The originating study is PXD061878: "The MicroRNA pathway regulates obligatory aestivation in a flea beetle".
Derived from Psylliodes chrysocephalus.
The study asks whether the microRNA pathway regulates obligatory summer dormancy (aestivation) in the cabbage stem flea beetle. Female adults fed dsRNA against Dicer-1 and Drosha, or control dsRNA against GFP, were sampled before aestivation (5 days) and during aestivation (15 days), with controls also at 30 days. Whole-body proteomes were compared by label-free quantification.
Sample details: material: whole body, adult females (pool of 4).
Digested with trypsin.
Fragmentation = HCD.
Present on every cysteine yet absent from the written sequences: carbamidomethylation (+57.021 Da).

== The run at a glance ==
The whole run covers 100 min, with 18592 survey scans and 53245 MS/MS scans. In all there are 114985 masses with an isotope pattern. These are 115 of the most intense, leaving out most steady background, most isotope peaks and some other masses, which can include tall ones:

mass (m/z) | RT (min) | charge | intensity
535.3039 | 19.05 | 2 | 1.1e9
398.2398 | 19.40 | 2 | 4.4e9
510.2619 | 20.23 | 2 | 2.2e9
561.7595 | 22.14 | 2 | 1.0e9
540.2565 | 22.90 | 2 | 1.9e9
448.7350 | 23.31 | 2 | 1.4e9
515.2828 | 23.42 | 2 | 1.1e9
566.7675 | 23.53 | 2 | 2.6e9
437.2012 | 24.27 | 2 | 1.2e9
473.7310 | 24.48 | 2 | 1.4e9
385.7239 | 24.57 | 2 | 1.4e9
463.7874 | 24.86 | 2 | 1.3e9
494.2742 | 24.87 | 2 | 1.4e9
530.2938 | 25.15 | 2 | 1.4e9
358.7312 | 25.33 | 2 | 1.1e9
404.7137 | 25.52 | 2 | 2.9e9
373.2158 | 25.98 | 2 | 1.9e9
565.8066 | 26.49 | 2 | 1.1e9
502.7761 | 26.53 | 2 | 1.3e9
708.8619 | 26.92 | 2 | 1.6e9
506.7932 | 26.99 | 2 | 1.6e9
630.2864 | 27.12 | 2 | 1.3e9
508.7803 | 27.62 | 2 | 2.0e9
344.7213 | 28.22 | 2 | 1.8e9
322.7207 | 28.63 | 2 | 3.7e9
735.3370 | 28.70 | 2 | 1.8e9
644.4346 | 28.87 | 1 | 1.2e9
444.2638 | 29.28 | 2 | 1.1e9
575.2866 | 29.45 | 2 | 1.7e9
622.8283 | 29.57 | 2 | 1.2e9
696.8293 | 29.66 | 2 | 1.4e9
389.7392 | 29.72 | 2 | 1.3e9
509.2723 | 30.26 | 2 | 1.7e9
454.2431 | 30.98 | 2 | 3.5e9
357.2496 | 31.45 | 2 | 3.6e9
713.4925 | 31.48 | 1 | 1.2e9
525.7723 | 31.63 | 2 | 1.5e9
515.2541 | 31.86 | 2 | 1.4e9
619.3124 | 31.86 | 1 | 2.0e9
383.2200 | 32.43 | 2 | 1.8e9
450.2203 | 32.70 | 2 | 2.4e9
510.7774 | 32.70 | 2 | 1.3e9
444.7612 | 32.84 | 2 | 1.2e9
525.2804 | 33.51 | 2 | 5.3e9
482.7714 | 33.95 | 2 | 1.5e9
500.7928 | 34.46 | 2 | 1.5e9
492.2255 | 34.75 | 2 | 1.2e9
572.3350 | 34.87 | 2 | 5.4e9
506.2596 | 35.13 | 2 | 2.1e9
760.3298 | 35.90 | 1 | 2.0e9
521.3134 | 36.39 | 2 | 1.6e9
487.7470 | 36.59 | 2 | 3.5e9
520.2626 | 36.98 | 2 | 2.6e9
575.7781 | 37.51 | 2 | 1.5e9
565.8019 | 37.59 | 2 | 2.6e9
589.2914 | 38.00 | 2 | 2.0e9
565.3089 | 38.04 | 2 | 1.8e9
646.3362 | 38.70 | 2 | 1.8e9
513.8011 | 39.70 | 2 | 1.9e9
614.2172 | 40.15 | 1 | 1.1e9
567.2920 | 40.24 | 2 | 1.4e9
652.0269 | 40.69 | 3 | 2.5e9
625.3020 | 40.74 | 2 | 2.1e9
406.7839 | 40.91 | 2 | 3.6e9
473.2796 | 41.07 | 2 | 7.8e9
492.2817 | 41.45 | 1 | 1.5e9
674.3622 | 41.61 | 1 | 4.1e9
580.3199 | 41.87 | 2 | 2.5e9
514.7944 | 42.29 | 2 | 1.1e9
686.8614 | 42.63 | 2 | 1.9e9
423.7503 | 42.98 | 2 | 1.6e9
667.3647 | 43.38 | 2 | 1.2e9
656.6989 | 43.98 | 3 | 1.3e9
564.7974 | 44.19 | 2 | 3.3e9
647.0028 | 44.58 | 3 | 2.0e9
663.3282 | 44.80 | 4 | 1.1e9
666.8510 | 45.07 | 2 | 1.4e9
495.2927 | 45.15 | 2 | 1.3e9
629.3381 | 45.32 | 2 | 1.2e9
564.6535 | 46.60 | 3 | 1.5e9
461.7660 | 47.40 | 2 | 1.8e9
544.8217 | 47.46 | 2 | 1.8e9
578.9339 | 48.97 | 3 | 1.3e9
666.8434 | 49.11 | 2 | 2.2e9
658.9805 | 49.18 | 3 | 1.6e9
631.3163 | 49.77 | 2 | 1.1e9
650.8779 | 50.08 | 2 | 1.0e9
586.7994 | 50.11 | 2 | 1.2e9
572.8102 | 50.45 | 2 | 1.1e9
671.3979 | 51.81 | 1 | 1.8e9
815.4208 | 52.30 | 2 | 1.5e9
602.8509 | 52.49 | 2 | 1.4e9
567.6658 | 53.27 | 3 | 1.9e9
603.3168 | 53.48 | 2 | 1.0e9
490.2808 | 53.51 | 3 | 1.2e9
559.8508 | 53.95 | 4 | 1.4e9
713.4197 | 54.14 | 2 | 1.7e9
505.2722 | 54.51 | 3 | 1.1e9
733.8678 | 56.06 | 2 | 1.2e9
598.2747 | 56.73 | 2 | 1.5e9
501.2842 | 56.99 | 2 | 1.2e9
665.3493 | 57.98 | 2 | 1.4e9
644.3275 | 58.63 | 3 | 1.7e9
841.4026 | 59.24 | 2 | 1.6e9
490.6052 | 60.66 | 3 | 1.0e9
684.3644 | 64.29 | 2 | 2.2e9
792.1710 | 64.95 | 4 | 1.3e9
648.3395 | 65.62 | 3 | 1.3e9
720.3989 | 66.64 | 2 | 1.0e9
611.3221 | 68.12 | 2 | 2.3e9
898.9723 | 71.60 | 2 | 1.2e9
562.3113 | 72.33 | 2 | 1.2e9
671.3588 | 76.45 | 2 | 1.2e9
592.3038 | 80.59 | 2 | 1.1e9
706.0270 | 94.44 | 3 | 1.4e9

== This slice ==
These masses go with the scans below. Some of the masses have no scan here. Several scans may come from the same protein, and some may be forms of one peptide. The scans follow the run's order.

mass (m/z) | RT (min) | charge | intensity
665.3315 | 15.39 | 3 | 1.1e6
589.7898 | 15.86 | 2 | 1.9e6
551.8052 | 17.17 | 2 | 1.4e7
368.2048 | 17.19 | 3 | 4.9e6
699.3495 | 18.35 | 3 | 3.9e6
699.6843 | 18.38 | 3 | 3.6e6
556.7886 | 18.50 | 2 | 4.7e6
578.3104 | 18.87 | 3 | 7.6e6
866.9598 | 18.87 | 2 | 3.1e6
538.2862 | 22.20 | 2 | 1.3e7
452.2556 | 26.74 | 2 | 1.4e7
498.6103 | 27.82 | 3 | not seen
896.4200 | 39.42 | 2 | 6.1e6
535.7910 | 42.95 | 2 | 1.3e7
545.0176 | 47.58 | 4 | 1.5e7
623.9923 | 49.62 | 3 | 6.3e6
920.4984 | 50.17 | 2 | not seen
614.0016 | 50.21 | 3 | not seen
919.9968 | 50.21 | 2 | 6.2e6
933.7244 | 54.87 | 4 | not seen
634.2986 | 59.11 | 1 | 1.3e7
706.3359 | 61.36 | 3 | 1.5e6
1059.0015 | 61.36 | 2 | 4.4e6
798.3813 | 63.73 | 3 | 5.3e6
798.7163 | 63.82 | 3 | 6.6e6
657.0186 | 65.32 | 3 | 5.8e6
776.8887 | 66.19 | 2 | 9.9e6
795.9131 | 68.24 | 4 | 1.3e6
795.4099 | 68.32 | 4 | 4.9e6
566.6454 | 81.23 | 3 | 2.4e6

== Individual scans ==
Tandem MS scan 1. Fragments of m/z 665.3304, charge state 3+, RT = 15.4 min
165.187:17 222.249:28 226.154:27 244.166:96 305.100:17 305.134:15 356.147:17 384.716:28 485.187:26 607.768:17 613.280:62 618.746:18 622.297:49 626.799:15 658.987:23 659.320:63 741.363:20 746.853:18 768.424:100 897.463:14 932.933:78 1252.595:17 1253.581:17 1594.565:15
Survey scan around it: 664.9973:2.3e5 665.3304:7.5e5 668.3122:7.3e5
Annotated peaks:
244.166: y2+
768.424: y7+
384.716: y7++
897.463: y8+
1252.595: y11+
626.799: y11++
932.933: y16++
622.297: y16+++
226.154: b2+
613.280: b5+
741.363: b6+
746.853: b13++
658.987: precursor-H2O+++
659.320: precursor-NH3+++
485.187: internal PEEE
ID: KPEEEKPEEEPAVEQPK with an M+1 precursor - confident, 99%

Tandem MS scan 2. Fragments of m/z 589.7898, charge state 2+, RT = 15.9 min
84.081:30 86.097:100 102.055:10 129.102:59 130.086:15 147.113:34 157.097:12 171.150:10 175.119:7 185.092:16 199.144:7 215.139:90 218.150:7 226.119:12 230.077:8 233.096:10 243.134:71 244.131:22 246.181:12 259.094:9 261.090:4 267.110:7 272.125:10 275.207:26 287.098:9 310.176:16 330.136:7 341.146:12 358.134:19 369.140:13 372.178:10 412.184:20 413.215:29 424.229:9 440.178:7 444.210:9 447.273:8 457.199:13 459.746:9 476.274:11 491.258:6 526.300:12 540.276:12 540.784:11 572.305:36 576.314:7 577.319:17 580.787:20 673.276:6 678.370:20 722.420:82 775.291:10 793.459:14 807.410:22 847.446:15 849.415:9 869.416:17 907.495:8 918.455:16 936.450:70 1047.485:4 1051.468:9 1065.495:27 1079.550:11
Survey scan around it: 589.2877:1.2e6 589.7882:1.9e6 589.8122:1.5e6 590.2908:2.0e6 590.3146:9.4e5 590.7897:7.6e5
Annotated peaks:
147.113: y1+
246.181: y2+
476.274: y4+
577.319: y5+
678.370: y6+
807.410: y7+
936.450: y8+
1065.495: y9+
243.134: b2+
372.178: b3+
129.102: y1-H2O+
130.086: y1-NH3+
1047.485: y9-H2O+
215.139: a2+
580.787: precursor-H2O++
259.094: internal EE
84.081: imm. K-NH3
86.097: imm. L/I
102.055: imm. E
ID: IEEETTTEVK - probable, 90%
Probable co-eluting peptide: VGDNAPVIHEK, 2+, precursor 589.81. Ions: b2+ 157.097, b3+ 272.125, y3+ 413.215, y4+ 526.300, y6+ 722.420, y7+ 793.459, y8+ 907.495, y10+ 1079.550

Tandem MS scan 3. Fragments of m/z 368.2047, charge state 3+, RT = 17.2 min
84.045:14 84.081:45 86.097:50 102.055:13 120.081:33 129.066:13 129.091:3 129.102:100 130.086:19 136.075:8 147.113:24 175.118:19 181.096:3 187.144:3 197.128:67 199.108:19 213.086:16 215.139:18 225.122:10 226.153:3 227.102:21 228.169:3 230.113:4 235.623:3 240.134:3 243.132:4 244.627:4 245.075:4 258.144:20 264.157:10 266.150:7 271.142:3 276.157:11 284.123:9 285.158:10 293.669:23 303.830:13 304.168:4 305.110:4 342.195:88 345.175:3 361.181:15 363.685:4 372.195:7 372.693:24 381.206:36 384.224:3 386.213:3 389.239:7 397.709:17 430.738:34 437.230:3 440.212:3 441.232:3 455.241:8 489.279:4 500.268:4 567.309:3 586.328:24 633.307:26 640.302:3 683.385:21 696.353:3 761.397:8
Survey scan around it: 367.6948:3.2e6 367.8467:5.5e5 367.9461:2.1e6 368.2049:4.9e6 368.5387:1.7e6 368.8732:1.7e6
Annotated peaks:
147.113: y1+
276.157: y2+
389.239: y3+
633.307: y5+
761.397: y6+
381.206: y6++
430.738: y7++
243.132: b2+
129.102: y1-H2O+
130.086: y1-NH3+
258.144: y2-H2O+
500.268: y4-H2O+
372.195: y6-H2O++
372.693: y6-NH3++
225.122: b2-H2O+
567.309: b5-H2O+
696.353: b6-H2O+
102.055: a1+
215.139: a2+
84.045: imm. E-H2O
84.081: imm. K-NH3
86.097: imm. L/I
ID: EIVKDEIEK - probable, 95%
Probable co-eluting peptide: FKPDAPEPPKADR, 4+, precursor 367.70. Ions: y1+ 175.118, y3+ 361.181, y4+ 489.279, y5+ 586.328, y6+ 683.385

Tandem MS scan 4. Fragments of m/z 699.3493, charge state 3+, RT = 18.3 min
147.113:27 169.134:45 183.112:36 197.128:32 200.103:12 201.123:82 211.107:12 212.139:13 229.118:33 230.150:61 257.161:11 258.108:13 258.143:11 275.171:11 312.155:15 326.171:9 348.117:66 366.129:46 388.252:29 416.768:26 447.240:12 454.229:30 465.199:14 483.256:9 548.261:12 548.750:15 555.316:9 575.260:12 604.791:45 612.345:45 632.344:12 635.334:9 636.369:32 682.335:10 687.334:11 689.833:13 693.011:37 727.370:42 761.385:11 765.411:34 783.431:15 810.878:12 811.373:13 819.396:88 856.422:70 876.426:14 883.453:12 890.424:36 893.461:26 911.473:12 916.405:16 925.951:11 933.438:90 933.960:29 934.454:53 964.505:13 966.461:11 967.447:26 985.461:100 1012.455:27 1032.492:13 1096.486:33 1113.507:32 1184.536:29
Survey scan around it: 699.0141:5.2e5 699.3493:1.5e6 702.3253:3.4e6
Annotated peaks:
147.113: y1+
275.171: y2+
388.252: y3+
612.345: y5+
727.370: y6+
856.422: y7+
985.461: y8+
1113.507: y9+
1184.536: y10+
819.396: y14++
883.453: y15++
933.960: y16++
229.118: b2+
555.316: b5+
783.431: b7+
911.473: b8+
257.161: y2-H2O+
258.143: y2-NH3+
967.447: y8-H2O+
1096.486: y9-NH3+
548.261: y9-H2O++
548.750: y9-NH3++
810.878: y14-NH3++
211.107: b2-H2O+
312.155: b3-H2O+
636.369: b6-H2O+
765.411: b7-H2O+
893.461: b8-H2O+
447.240: b8-H2O++
964.505: b9-H2O+
483.256: b9-NH3++
966.461: b17-NH3++
201.123: a2+
693.011: precursor-H2O+++
169.134: internal PV-CO
197.128: internal PV
200.103: internal QA
212.139: internal TK-H2O
230.150: internal TK
258.108: internal EQ
326.171: internal PVE
454.229: internal PVEQ
811.373: y14-NH3++ M+1
934.454: y16++ M+1
ID: EVTKPVEQAQEEDSHLQK with an M+1 precursor - confident, 99%

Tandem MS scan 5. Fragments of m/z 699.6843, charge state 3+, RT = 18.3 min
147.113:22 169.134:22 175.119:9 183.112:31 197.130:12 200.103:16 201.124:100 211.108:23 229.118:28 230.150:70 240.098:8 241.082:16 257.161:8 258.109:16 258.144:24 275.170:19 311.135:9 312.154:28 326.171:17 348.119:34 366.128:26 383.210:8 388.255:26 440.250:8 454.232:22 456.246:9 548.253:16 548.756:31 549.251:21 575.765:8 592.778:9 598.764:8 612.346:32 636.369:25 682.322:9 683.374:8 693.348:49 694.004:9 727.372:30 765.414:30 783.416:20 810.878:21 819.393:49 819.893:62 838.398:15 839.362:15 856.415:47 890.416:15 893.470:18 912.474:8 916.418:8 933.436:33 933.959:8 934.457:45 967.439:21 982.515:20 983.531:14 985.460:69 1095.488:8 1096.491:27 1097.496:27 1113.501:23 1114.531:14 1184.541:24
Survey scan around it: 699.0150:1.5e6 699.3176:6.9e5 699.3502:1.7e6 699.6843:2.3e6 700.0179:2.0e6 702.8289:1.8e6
Annotated peaks:
147.113: y1+
275.170: y2+
388.255: y3+
612.346: y5+
727.372: y6+
856.415: y7+
985.460: y8+
1113.501: y9+
1184.541: y10+
592.778: y10++
819.393: y14++
933.959: y16++
229.118: b2+
783.416: b7+
456.246: b8++
982.515: b9+
257.161: y2-H2O+
258.144: y2-NH3+
838.398: y7-H2O+
967.439: y8-H2O+
1095.488: y9-H2O+
1096.491: y9-NH3+
548.253: y9-H2O++
548.756: y9-NH3++
810.878: y14-NH3++
211.108: b2-H2O+
312.154: b3-H2O+
440.250: b4-H2O+
636.369: b6-H2O+
765.414: b7-H2O+
383.210: b7-H2O++
893.470: b8-H2O+
201.124: a2+
693.348: precursor-NH3+++
169.134: internal PV-CO
197.130: internal PV
200.103: internal QA
230.150: internal TK
240.098: internal EQ-H2O
258.109: internal EQ
326.171: internal PVE
454.232: internal PVEQ
819.893: y14++ M+1
934.457: y16++ M+1
1097.496: y9-NH3+ M+1
ID: EVTKPVEQAQEEDSHLQK with an M+2 precursor - confident, 99%

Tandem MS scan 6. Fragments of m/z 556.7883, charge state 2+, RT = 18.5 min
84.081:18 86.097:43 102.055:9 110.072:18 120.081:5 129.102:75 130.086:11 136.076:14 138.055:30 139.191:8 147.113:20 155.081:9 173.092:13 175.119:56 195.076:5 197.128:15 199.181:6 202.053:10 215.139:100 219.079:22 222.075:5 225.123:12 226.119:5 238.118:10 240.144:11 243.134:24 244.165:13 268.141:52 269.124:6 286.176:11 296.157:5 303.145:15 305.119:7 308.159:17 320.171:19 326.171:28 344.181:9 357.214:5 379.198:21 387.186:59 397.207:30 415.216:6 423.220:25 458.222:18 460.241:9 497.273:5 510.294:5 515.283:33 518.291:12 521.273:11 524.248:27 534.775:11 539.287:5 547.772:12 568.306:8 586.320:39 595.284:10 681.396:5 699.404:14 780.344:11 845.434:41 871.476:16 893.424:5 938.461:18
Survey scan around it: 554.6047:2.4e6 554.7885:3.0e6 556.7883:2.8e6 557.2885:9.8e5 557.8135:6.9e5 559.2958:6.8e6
Annotated peaks:
175.119: y1+
518.291: y4+
845.434: y7+
423.220: y7++
268.141: b2+
595.284: b5+
938.461: b8+
240.144: a2+
326.171: internal ETL-H2O
344.181: internal ETL
86.097: imm. L/I
102.055: imm. E
ID: (-17.03)-QRPTETLER - probable, 90%

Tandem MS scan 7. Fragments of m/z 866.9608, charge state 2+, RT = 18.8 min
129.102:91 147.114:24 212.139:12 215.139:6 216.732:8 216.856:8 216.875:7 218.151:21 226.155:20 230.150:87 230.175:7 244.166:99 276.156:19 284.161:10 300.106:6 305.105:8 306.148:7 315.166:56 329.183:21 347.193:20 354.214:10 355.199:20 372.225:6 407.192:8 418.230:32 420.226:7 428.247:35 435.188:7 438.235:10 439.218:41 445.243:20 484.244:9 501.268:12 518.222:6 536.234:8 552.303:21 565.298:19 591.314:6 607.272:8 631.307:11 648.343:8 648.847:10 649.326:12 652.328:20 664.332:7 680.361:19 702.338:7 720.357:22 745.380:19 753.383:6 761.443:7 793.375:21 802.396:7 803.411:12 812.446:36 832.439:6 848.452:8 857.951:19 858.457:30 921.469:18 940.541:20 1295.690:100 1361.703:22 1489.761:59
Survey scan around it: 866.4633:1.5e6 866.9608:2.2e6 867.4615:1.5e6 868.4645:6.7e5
Annotated peaks:
147.114: y1+
244.166: y2+
372.225: y3+
501.268: y4+
812.446: y7+
940.541: y8+
1295.690: y11+
648.343: y11++
438.235: b4+
664.332: b6+
793.375: b7+
921.469: b8+
1361.703: b12+
1489.761: b13+
745.380: b13++
129.102: y1-H2O+
226.155: y2-H2O+
354.214: y3-H2O+
355.199: y3-NH3+
484.244: y4-NH3+
591.314: y10-NH3++
420.226: b4-H2O+
857.951: precursor-H2O++
858.457: precursor-NH3++
212.139: internal TK-H2O
215.139: internal TI
230.150: internal TK
648.847: y11++ M+1
ID: (-17.03)-QPTKPEEKPTIEQPK - confident, 99%

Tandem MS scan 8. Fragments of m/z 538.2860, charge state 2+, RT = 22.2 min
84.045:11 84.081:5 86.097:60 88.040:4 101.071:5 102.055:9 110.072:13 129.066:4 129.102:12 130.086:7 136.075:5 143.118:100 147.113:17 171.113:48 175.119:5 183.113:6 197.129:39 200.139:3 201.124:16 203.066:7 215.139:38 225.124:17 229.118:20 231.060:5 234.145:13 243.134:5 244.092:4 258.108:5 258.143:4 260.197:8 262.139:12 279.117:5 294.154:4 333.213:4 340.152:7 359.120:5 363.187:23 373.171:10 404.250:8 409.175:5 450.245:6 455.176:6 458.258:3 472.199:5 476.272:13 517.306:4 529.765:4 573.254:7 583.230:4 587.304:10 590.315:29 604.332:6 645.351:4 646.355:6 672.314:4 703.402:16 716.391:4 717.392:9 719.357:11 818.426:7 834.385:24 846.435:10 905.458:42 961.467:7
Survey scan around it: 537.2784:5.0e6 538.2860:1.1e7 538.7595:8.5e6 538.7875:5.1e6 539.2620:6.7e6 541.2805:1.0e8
Annotated peaks:
147.113: y1+
234.145: y2+
333.213: y3+
404.250: y4+
590.315: y6+
703.402: y7+
818.426: y8+
905.458: y9+
171.113: b2+
258.143: b3+
373.171: b4+
672.314: b7+
129.102: y1-H2O+
130.086: y1-NH3+
143.118: a2+
201.124: internal DI-CO
203.066: internal SD
229.118: internal DI
258.108: internal GEA
84.045: imm. E-H2O
84.081: imm. K-NH3
86.097: imm. L/I
88.040: imm. D
102.055: imm. E
ID: AVSDIGEAVSK - confident, 99%

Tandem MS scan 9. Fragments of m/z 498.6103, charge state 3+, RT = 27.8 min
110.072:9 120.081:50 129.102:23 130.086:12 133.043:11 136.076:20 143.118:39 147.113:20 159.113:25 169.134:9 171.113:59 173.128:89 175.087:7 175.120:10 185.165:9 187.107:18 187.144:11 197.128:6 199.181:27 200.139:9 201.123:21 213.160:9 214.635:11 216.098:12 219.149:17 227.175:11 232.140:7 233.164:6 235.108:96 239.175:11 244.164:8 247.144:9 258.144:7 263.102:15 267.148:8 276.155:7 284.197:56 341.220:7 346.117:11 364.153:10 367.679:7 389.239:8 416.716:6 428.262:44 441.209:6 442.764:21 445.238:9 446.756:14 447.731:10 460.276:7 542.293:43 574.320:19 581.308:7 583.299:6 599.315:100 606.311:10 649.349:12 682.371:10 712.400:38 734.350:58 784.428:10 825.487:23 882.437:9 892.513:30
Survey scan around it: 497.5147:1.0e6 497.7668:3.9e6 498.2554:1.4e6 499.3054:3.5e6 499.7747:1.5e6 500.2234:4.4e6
Annotated peaks:
147.113: y1+
244.164: y2+
583.299: y5+
682.371: y6+
892.513: y8+
446.756: y8++
201.123: b2+
129.102: y1-H2O+
130.086: y1-NH3+
581.308: b11-H2O++
173.128: a2+
110.072: imm. H
ID: TVSVSQPIVMHAPK - probable, 90%

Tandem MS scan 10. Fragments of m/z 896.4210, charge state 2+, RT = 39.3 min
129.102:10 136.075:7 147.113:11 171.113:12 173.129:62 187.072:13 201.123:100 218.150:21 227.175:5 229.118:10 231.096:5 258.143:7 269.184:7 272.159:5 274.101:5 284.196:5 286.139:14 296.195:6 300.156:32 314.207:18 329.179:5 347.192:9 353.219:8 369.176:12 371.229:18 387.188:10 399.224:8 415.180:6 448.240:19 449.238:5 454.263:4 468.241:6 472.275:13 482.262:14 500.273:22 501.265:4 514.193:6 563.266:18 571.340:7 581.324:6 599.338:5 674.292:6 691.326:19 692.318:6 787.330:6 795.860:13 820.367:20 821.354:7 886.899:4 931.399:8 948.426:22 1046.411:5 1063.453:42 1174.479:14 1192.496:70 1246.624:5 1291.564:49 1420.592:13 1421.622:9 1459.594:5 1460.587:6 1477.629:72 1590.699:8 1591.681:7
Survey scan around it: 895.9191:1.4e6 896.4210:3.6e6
Annotated peaks:
147.113: y1+
218.150: y2+
347.192: y3+
448.240: y4+
563.266: y5+
691.326: y6+
820.367: y7+
948.426: y8+
1063.453: y9+
1192.496: y10+
1291.564: y11+
1477.629: y13+
1590.699: y14+
795.860: y14++
201.123: b2+
314.207: b3+
371.229: b4+
500.273: b5+
599.338: b6+
129.102: y1-H2O+
329.179: y3-H2O+
931.399: y8-NH3+
1174.479: y10-H2O+
296.195: b3-H2O+
353.219: b4-H2O+
482.262: b5-H2O+
581.324: b6-H2O+
173.129: a2+
472.275: a5+
571.340: a6+
171.113: internal IG
187.072: internal GE
227.175: internal LI
229.118: internal EV
231.096: internal TE
284.196: internal LIG
286.139: internal GEV
300.156: internal IGE
399.224: internal IGEV
415.180: internal GEVE
ID: SLIGEVEDQEQDTEAK with an M+1 precursor - confident, 99%

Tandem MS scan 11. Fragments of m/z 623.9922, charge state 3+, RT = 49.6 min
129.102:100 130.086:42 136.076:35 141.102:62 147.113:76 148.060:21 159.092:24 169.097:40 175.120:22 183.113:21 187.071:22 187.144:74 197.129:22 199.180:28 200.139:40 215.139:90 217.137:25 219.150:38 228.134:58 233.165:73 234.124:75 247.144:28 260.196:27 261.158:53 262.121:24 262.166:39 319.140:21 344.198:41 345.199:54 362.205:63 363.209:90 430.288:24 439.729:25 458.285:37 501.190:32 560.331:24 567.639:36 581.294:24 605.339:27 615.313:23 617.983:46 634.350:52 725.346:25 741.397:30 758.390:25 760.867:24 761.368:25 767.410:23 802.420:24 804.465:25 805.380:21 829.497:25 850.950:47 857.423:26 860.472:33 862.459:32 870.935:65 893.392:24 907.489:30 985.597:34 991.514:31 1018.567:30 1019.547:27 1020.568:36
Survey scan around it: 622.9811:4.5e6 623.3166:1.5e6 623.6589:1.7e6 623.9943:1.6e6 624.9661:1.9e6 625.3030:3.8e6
Annotated peaks:
147.113: y1+
260.196: y2+
860.472: y8+
991.514: y9+
615.313: y11++
870.935: y15++
741.397: b6+
439.729: b7++
805.380: b14++
129.102: y1-H2O+
130.086: y1-NH3+
169.097: b3-H2O++
725.346: b12-H2O++
760.867: b13-H2O++
617.983: precursor-NH3+++
159.092: imm. W
761.368: b13-H2O++ M+1
ID: KPEWVTHMEELSAALK with an M+1 precursor - probable, 90%

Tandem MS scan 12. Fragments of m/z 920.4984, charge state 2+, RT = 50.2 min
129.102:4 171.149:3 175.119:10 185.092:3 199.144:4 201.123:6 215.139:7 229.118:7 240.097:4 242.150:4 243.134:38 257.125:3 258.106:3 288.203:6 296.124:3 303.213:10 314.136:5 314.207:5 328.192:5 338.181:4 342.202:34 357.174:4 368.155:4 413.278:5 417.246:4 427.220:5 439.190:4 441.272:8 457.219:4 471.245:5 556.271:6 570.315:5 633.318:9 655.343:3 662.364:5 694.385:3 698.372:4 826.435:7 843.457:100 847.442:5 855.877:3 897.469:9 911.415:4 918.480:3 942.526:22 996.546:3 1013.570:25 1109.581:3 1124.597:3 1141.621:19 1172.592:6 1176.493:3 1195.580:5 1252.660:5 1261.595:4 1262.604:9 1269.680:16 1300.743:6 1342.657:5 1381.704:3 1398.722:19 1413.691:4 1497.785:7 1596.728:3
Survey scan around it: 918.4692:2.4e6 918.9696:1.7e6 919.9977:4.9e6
Annotated peaks:
175.119: y1+
288.203: y2+
417.246: y3+
633.318: y5+
843.457: y7+
942.526: y8+
1013.570: y9+
1141.621: y10+
1269.680: y11+
1398.722: y12+
1497.785: y13+
243.134: b2+
342.202: b3+
441.272: b4+
570.315: b5+
698.372: b6+
826.435: b7+
897.469: b8+
996.546: b9+
1124.597: y10-NH3+
1252.660: y11-NH3+
1381.704: y12-NH3+
215.139: a2+
314.207: a3+
413.278: a4+
171.149: internal VV-CO
199.144: internal VV
201.123: internal IS
229.118: internal EV
240.097: internal EQ-H2O
257.125: internal QQ
258.106: internal EQ
427.220: internal PISE
ID: IEVVEQQAVPISEEIR with an M+1 precursor - confident, 99%

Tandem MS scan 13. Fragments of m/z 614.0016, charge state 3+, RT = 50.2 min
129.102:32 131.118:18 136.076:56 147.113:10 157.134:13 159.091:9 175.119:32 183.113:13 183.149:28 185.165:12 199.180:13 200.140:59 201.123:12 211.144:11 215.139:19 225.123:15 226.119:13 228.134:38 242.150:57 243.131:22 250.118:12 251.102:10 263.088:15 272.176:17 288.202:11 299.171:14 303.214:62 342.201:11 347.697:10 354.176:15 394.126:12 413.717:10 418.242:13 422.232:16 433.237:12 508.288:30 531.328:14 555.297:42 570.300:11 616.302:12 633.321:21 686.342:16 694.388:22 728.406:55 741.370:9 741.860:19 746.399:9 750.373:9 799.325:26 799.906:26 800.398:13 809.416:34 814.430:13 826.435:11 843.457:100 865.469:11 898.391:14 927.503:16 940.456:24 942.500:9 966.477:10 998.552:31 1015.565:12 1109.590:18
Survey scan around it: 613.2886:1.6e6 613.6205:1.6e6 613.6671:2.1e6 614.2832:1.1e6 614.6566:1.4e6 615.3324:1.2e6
Annotated peaks:
175.119: y1+
288.202: y2+
633.321: y5+
746.399: y6+
843.457: y7+
422.232: y7++
243.131: b2+
342.201: b3+
826.435: b7+
413.717: y7-NH3++
225.123: b2-H2O+
215.139: a2+
299.171: internal QAV
ID: IEVVEQQAVPISEEIR with an M+1 precursor - confident, 99%

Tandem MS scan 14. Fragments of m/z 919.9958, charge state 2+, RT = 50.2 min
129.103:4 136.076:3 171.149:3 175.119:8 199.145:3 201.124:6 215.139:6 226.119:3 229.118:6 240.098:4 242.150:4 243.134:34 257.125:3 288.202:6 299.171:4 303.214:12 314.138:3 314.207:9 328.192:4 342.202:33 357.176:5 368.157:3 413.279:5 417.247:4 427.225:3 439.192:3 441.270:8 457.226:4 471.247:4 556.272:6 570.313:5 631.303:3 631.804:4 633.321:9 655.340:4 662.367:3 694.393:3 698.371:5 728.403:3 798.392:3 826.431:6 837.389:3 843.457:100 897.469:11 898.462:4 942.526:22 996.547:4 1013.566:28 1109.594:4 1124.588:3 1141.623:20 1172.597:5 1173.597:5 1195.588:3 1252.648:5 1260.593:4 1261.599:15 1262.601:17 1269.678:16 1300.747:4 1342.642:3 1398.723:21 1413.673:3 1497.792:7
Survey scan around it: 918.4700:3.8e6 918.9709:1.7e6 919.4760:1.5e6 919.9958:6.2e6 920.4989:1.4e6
Annotated peaks:
175.119: y1+
288.202: y2+
417.247: y3+
633.321: y5+
843.457: y7+
942.526: y8+
1013.566: y9+
1141.623: y10+
1269.678: y11+
1398.723: y12+
1497.792: y13+
243.134: b2+
342.202: b3+
441.270: b4+
570.313: b5+
698.371: b6+
826.431: b7+
897.469: b8+
1124.588: y10-NH3+
1252.648: y11-NH3+
215.139: a2+
314.207: a3+
413.279: a4+
171.149: internal VV-CO
199.145: internal VV
201.124: internal IS
229.118: internal EV
257.125: internal QQ
299.171: internal QAV
357.176: internal VEQ
457.226: internal EVVE
ID: IEVVEQQAVPISEEIR - confident, 99%

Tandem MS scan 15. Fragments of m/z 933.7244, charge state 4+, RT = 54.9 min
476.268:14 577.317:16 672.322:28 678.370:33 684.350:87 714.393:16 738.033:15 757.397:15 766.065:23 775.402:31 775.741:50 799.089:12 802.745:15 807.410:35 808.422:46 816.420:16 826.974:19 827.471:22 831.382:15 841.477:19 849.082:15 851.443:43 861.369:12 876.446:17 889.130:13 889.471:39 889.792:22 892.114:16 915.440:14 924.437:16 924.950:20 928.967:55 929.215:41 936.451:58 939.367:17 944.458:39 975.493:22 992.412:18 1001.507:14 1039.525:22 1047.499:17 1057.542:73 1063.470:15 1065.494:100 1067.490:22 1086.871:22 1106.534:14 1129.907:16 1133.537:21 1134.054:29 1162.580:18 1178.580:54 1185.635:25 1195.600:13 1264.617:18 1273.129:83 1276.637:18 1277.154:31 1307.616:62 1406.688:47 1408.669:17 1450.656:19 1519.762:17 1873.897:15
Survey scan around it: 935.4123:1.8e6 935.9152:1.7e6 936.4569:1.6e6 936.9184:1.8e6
Annotated peaks:
476.268: y4+
577.317: y5+
678.370: y6+
807.410: y7+
936.451: y8+
1065.494: y9+
1178.580: y10+
1307.616: y11+
1406.688: y12+
1519.762: y13+
1873.897: y16+
1001.507: y17++
1273.129: y22++
849.082: y22+++
1086.871: y28+++
831.382: b7+
944.458: b8+
1057.542: b9+
1185.635: b10+
928.967: b16++
1162.580: b20++
775.402: b20+++
808.422: b21+++
1276.637: b22++
851.443: b22+++
889.130: b23+++
1047.499: y9-H2O+
1264.617: y22-NH3++
1039.525: b9-H2O+
672.322: internal PEETSK
775.741: b20+++ M+1
889.471: b23+++ M+1
ID: DDLKEETLLKPEETSKPQEIVEIEEETTTEVK with an M+2 precursor - confident, 99%

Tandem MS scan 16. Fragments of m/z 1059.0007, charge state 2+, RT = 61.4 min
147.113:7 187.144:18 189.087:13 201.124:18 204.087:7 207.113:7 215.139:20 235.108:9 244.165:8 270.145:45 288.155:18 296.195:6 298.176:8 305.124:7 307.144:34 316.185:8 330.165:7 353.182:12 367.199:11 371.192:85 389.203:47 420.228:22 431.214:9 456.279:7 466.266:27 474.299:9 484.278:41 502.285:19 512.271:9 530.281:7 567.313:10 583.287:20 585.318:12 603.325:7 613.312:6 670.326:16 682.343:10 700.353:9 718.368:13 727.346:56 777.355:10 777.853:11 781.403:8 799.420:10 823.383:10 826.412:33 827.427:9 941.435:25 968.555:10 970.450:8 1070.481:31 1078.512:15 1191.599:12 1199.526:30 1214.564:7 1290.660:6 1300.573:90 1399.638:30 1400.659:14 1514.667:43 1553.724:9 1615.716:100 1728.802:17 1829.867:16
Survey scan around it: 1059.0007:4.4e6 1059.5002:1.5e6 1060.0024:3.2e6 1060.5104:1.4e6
Annotated peaks:
147.113: y1+
307.144: y2+
420.228: y3+
583.287: y4+
670.326: y5+
727.346: y6+
826.412: y7+
941.435: y8+
1070.481: y9+
1199.526: y10+
1300.573: y11+
1399.638: y12+
1514.667: y13+
1615.716: y14+
1728.802: y15+
189.087: b2+
288.155: b3+
389.203: b4+
502.285: b5+
718.368: b7+
270.145: b3-H2O+
371.192: b4-H2O+
484.278: b5-H2O+
585.318: b6-H2O+
700.353: b7-H2O+
799.420: b8-H2O+
187.144: internal TI-CO
201.124: internal VT
215.139: internal TI
298.176: internal TIT-H2O
316.185: internal TIT
330.165: internal ITD
431.214: internal TITD
ID: TSVTITDVTEEDVGSYLCK - confident, 99%

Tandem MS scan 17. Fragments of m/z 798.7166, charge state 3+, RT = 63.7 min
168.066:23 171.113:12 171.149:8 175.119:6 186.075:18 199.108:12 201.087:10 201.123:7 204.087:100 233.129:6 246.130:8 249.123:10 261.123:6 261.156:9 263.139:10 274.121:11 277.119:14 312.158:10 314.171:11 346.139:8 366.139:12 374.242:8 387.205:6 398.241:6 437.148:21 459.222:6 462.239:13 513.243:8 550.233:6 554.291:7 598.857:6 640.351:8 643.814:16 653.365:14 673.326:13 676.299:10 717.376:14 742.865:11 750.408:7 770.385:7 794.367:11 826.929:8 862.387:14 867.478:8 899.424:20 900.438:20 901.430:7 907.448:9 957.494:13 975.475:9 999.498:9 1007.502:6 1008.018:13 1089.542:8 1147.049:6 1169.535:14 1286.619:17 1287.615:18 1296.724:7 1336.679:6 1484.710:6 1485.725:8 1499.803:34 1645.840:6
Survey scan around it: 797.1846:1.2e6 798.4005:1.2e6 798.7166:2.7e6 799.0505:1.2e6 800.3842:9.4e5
Annotated peaks:
513.243: y4+
862.387: y6+
975.475: y7+
1286.619: y10+
643.814: y10++
1484.710: y12+
742.865: y12++
277.119: b2+
437.148: b3+
550.233: b4+
249.123: a2+
1287.615: y10+ M+1
1485.725: y12+ M+1
ID: FECLLSGTPTPDVIWYHNDK with an M+2 precursor - probable, 90%

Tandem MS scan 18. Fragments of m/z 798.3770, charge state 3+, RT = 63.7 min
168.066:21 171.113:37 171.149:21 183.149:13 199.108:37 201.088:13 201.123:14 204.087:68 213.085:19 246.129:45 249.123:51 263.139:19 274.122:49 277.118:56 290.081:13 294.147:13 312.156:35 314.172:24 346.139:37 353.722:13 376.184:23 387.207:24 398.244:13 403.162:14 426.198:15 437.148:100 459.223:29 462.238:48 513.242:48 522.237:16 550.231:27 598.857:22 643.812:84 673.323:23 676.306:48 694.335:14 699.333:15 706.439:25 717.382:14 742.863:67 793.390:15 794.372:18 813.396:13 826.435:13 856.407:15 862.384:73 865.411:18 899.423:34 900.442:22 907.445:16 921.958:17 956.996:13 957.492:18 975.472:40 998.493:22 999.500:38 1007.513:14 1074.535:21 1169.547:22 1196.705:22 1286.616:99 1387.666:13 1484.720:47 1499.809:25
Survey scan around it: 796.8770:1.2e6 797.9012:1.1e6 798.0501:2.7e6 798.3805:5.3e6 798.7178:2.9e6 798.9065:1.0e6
Annotated peaks:
376.184: y3+
513.242: y4+
676.306: y5+
862.384: y6+
975.472: y7+
1074.535: y8+
1286.616: y10+
643.812: y10++
1387.666: y11+
694.335: y11++
1484.720: y12+
742.863: y12++
793.390: y13++
865.411: y15++
921.958: y16++
277.118: b2+
437.148: b3+
550.231: b4+
856.407: y15-H2O++
249.123: a2+
522.237: a4+
171.113: internal TP-CO
199.108: internal TP
201.123: internal LS
246.129: internal CL-CO
274.122: internal CL
290.081: internal EC
312.156: internal PDV
387.207: internal CLL
403.162: internal ECL
ID: FECLLSGTPTPDVIWYHNDK with an M+1 precursor - probable, 90%

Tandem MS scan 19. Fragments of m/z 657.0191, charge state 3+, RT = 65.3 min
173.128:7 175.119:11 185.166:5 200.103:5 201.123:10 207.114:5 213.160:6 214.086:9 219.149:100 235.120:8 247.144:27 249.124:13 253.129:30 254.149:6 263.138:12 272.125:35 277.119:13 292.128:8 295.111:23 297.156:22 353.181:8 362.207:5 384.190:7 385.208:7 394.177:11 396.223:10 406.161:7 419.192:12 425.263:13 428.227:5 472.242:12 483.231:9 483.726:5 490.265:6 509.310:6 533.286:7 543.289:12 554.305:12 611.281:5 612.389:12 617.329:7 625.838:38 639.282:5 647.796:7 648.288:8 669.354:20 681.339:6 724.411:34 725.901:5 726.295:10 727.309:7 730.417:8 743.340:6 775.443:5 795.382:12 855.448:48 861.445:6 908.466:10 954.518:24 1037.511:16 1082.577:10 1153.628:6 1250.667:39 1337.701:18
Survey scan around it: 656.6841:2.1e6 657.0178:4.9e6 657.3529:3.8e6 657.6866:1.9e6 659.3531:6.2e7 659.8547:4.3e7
Annotated peaks: none made
ID: none found

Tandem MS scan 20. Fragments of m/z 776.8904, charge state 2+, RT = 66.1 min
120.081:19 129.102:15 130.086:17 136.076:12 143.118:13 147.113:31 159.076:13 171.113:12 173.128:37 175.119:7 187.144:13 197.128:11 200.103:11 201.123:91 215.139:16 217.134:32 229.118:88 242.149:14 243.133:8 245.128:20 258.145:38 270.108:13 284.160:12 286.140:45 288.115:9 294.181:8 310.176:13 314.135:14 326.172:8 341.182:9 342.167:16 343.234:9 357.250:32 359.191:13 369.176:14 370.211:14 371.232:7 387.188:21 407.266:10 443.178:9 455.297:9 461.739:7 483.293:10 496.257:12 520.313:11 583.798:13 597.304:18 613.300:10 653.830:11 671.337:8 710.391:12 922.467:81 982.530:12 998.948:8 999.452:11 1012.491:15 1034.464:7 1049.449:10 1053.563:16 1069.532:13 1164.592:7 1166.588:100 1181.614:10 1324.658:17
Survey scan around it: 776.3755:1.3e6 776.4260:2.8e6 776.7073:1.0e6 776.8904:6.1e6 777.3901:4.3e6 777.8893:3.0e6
Annotated peaks:
147.113: y1+
310.176: y2+
496.257: y3+
597.304: y4+
710.391: y5+
922.467: y7+
461.739: y7++
1069.532: y8+
1166.588: y9+
583.798: y9++
1324.658: y11+
229.118: b2+
286.140: b3+
387.188: b4+
129.102: y1-H2O+
130.086: y1-NH3+
653.830: y11-H2O++
369.176: b4-H2O+
613.300: b6-H2O+
201.123: a2+
258.145: a3+
359.191: a4+
159.076: internal GT
187.144: internal IT-CO
197.128: internal IT-H2O
215.139: internal IT
217.134: internal PF-CO
245.128: internal PF
326.172: internal PDI
671.337: internal PFPDIT
120.081: imm. F
136.076: imm. Y
ID: VEGTPFPDITWYK - confident, 99%

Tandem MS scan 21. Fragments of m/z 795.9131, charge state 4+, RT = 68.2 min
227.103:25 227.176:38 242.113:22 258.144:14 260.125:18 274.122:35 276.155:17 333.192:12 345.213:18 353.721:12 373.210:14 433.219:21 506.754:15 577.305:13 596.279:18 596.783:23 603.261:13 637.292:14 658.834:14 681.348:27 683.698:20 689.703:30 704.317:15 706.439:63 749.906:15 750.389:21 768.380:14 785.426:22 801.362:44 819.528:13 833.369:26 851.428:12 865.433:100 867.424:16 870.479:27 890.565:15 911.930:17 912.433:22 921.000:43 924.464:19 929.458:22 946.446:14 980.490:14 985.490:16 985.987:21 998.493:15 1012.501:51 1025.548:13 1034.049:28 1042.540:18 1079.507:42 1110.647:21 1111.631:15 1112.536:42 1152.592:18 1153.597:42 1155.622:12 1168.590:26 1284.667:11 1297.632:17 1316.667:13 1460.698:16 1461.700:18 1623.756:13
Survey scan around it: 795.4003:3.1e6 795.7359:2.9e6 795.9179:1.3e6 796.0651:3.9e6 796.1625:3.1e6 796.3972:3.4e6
Annotated peaks:
276.155: y2+
603.261: y5+
704.317: y6+
801.362: y7+
929.458: y8+
1042.540: y9+
1155.622: y10+
1284.667: y11+
749.906: y13++
785.426: y14++
870.479: y16++
921.000: y17++
1034.049: y19++
689.703: y19+++
637.292: b6+
851.428: b8+
998.493: b9+
1112.536: b10+
1012.501: b19++
912.433: y8-NH3+
980.490: b9-H2O+
596.783: b11-NH3++
258.144: a3+
ID: STPDHVLTFNPETGLATLEIIKPTPDDEK with an M+2 precursor - confident, 99%

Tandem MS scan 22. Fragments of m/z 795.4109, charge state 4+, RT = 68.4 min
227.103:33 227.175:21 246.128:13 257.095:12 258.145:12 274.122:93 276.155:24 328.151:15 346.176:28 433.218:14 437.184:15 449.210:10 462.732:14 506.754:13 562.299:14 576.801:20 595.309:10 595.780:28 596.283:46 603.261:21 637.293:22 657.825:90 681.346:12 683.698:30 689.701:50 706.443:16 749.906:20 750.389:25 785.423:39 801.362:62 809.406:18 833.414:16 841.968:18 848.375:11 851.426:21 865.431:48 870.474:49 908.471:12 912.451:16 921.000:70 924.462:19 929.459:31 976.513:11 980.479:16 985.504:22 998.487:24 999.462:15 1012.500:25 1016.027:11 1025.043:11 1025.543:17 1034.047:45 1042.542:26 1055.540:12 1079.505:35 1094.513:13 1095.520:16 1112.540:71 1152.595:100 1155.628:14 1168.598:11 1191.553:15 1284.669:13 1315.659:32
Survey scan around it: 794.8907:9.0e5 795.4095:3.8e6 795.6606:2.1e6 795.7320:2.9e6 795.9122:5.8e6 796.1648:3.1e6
Annotated peaks:
276.155: y2+
603.261: y5+
801.362: y7+
929.459: y8+
1042.542: y9+
1155.628: y10+
1284.669: y11+
749.906: y13++
785.423: y14++
841.968: y15++
870.474: y16++
921.000: y17++
1034.047: y19++
689.701: y19+++
637.293: b6+
851.426: b8+
998.487: b9+
1112.540: b10+
1012.500: b19++
976.513: y18-H2O++
1025.043: y19-H2O++
1025.543: y19-NH3++
833.414: b8-H2O+
980.479: b9-H2O+
1095.520: b10-NH3+
258.145: a3+
227.103: internal PE
227.175: internal II
328.151: internal PET
562.299: internal PDHVL
ID: STPDHVLTFNPETGLATLEIIKPTPDDEK - confident, 99%

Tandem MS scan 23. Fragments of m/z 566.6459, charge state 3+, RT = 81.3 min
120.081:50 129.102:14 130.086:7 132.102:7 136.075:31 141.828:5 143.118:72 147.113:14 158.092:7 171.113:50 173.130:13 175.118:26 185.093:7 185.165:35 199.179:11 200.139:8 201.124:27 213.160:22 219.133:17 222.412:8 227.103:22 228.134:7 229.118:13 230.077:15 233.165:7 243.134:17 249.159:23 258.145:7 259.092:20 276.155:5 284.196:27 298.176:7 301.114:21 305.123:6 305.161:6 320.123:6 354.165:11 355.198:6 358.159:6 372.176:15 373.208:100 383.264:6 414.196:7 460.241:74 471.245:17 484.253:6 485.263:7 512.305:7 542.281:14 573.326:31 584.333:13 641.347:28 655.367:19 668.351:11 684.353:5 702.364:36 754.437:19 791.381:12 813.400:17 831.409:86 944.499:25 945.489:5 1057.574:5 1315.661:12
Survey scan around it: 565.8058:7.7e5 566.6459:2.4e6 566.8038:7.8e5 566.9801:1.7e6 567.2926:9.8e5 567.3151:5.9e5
Annotated peaks:
147.113: y1+
276.155: y2+
373.208: y3+
460.241: y4+
573.326: y5+
702.364: y6+
831.409: y7+
944.499: y8+
1057.574: y9+
1315.661: y11+
171.113: b2+
284.196: b3+
383.264: b4+
512.305: b5+
641.347: b6+
754.437: b7+
129.102: y1-H2O+
130.086: y1-NH3+
258.145: y2-H2O+
355.198: y3-H2O+
684.353: y6-H2O+
813.400: y7-H2O+
143.118: a2+
173.130: internal IS-CO
185.093: internal SP
185.165: internal VL-CO
201.124: internal IS
213.160: internal VL
227.103: internal PE
229.118: internal VE
243.134: internal EL
259.092: internal EE
298.176: internal ISP
354.165: internal EEL-H2O
358.159: internal VEE
372.176: internal EEL
471.245: internal LVEE
485.263: internal EELI
ID: AVLVEELIEEISPEK - confident, 99%

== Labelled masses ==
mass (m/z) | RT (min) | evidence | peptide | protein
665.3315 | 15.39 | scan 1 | KPEEEKPEEEPAVEQPK with an M+1 precursor | Titin (A0A9P0D7V0)
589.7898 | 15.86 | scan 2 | IEEETTTEVK | Titin (A0A9P0D7V0)
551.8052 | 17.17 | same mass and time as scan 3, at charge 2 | EIVKDEIEK | Titin (A0A9P0D7V0)
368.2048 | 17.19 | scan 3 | EIVKDEIEK | Titin (A0A9P0D7V0)
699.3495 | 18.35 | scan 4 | EVTKPVEQAQEEDSHLQK with an M+1 precursor | Titin (A0A9P0D7V0)
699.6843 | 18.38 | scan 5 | EVTKPVEQAQEEDSHLQK with an M+2 precursor | Titin (A0A9P0D7V0)
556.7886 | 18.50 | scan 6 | (-17.03)-QRPTETLER | Titin (A0A9P0D7V0)
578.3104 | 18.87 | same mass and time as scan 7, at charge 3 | (-17.03)-QPTKPEEKPTIEQPK | Titin (A0A9P0D7V0)
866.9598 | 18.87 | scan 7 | (-17.03)-QPTKPEEKPTIEQPK | Titin (A0A9P0D7V0)
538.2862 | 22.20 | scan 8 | AVSDIGEAVSK | Titin (A0A9P0D7V0)
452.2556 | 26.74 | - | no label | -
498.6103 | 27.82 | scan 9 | TVSVSQPIVMHAPK | Titin (A0A9P0D7V0)
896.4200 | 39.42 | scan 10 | SLIGEVEDQEQDTEAK with an M+1 precursor | Titin (A0A9P0D7V0)
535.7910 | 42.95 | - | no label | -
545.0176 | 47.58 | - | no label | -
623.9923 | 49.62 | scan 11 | KPEWVTHMEELSAALK with an M+1 precursor | Titin (A0A9P0D7V0)
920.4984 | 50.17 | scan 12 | IEVVEQQAVPISEEIR with an M+1 precursor | Titin (A0A9P0D7V0)
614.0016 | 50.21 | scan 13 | IEVVEQQAVPISEEIR with an M+1 precursor | Titin (A0A9P0D7V0)
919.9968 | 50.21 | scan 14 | IEVVEQQAVPISEEIR | Titin (A0A9P0D7V0)
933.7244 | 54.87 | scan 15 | DDLKEETLLKPEETSKPQEIVEIEEETTTEVK with an M+2 precursor | Titin (A0A9P0D7V0)
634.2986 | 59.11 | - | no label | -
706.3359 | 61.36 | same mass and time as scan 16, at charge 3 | TSVTITDVTEEDVGSYLCK | Titin (A0A9P0D7V0)
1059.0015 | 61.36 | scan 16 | TSVTITDVTEEDVGSYLCK | Titin (A0A9P0D7V0)
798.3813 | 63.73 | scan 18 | FECLLSGTPTPDVIWYHNDK with an M+1 precursor | Titin (A0A9P0D7V0)
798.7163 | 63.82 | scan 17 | FECLLSGTPTPDVIWYHNDK with an M+2 precursor | Titin (A0A9P0D7V0)
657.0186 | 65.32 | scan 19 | no label | -
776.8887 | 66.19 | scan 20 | VEGTPFPDITWYK | Titin (A0A9P0D7V0)
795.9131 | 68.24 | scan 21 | STPDHVLTFNPETGLATLEIIKPTPDDEK with an M+2 precursor | Titin (A0A9P0D7V0)
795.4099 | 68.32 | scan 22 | STPDHVLTFNPETGLATLEIIKPTPDDEK | Titin (A0A9P0D7V0)
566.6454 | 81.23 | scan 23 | AVLVEELIEEISPEK | Titin (A0A9P0D7V0)

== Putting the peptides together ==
- Scans 1, 2, 3, 4, 5, 6, 7, 8, 9, 10, 11, 12, 13, 14, 15, 16, 17, 18, 20, 21, 22 and 23: 17 peptides of Titin (PSYICH_LOCUS13790, A0A9P0D7V0). These scans cover residues 27-35, 474-482, 569-585, 650-665, 720-734, 831-862, 884-901, 1405-1419, 1725-1740, 2036-2048, 2154-2182, 2206-2219, 2661-2676, 2701-2720 and 2737-2766 of its 3948 residues.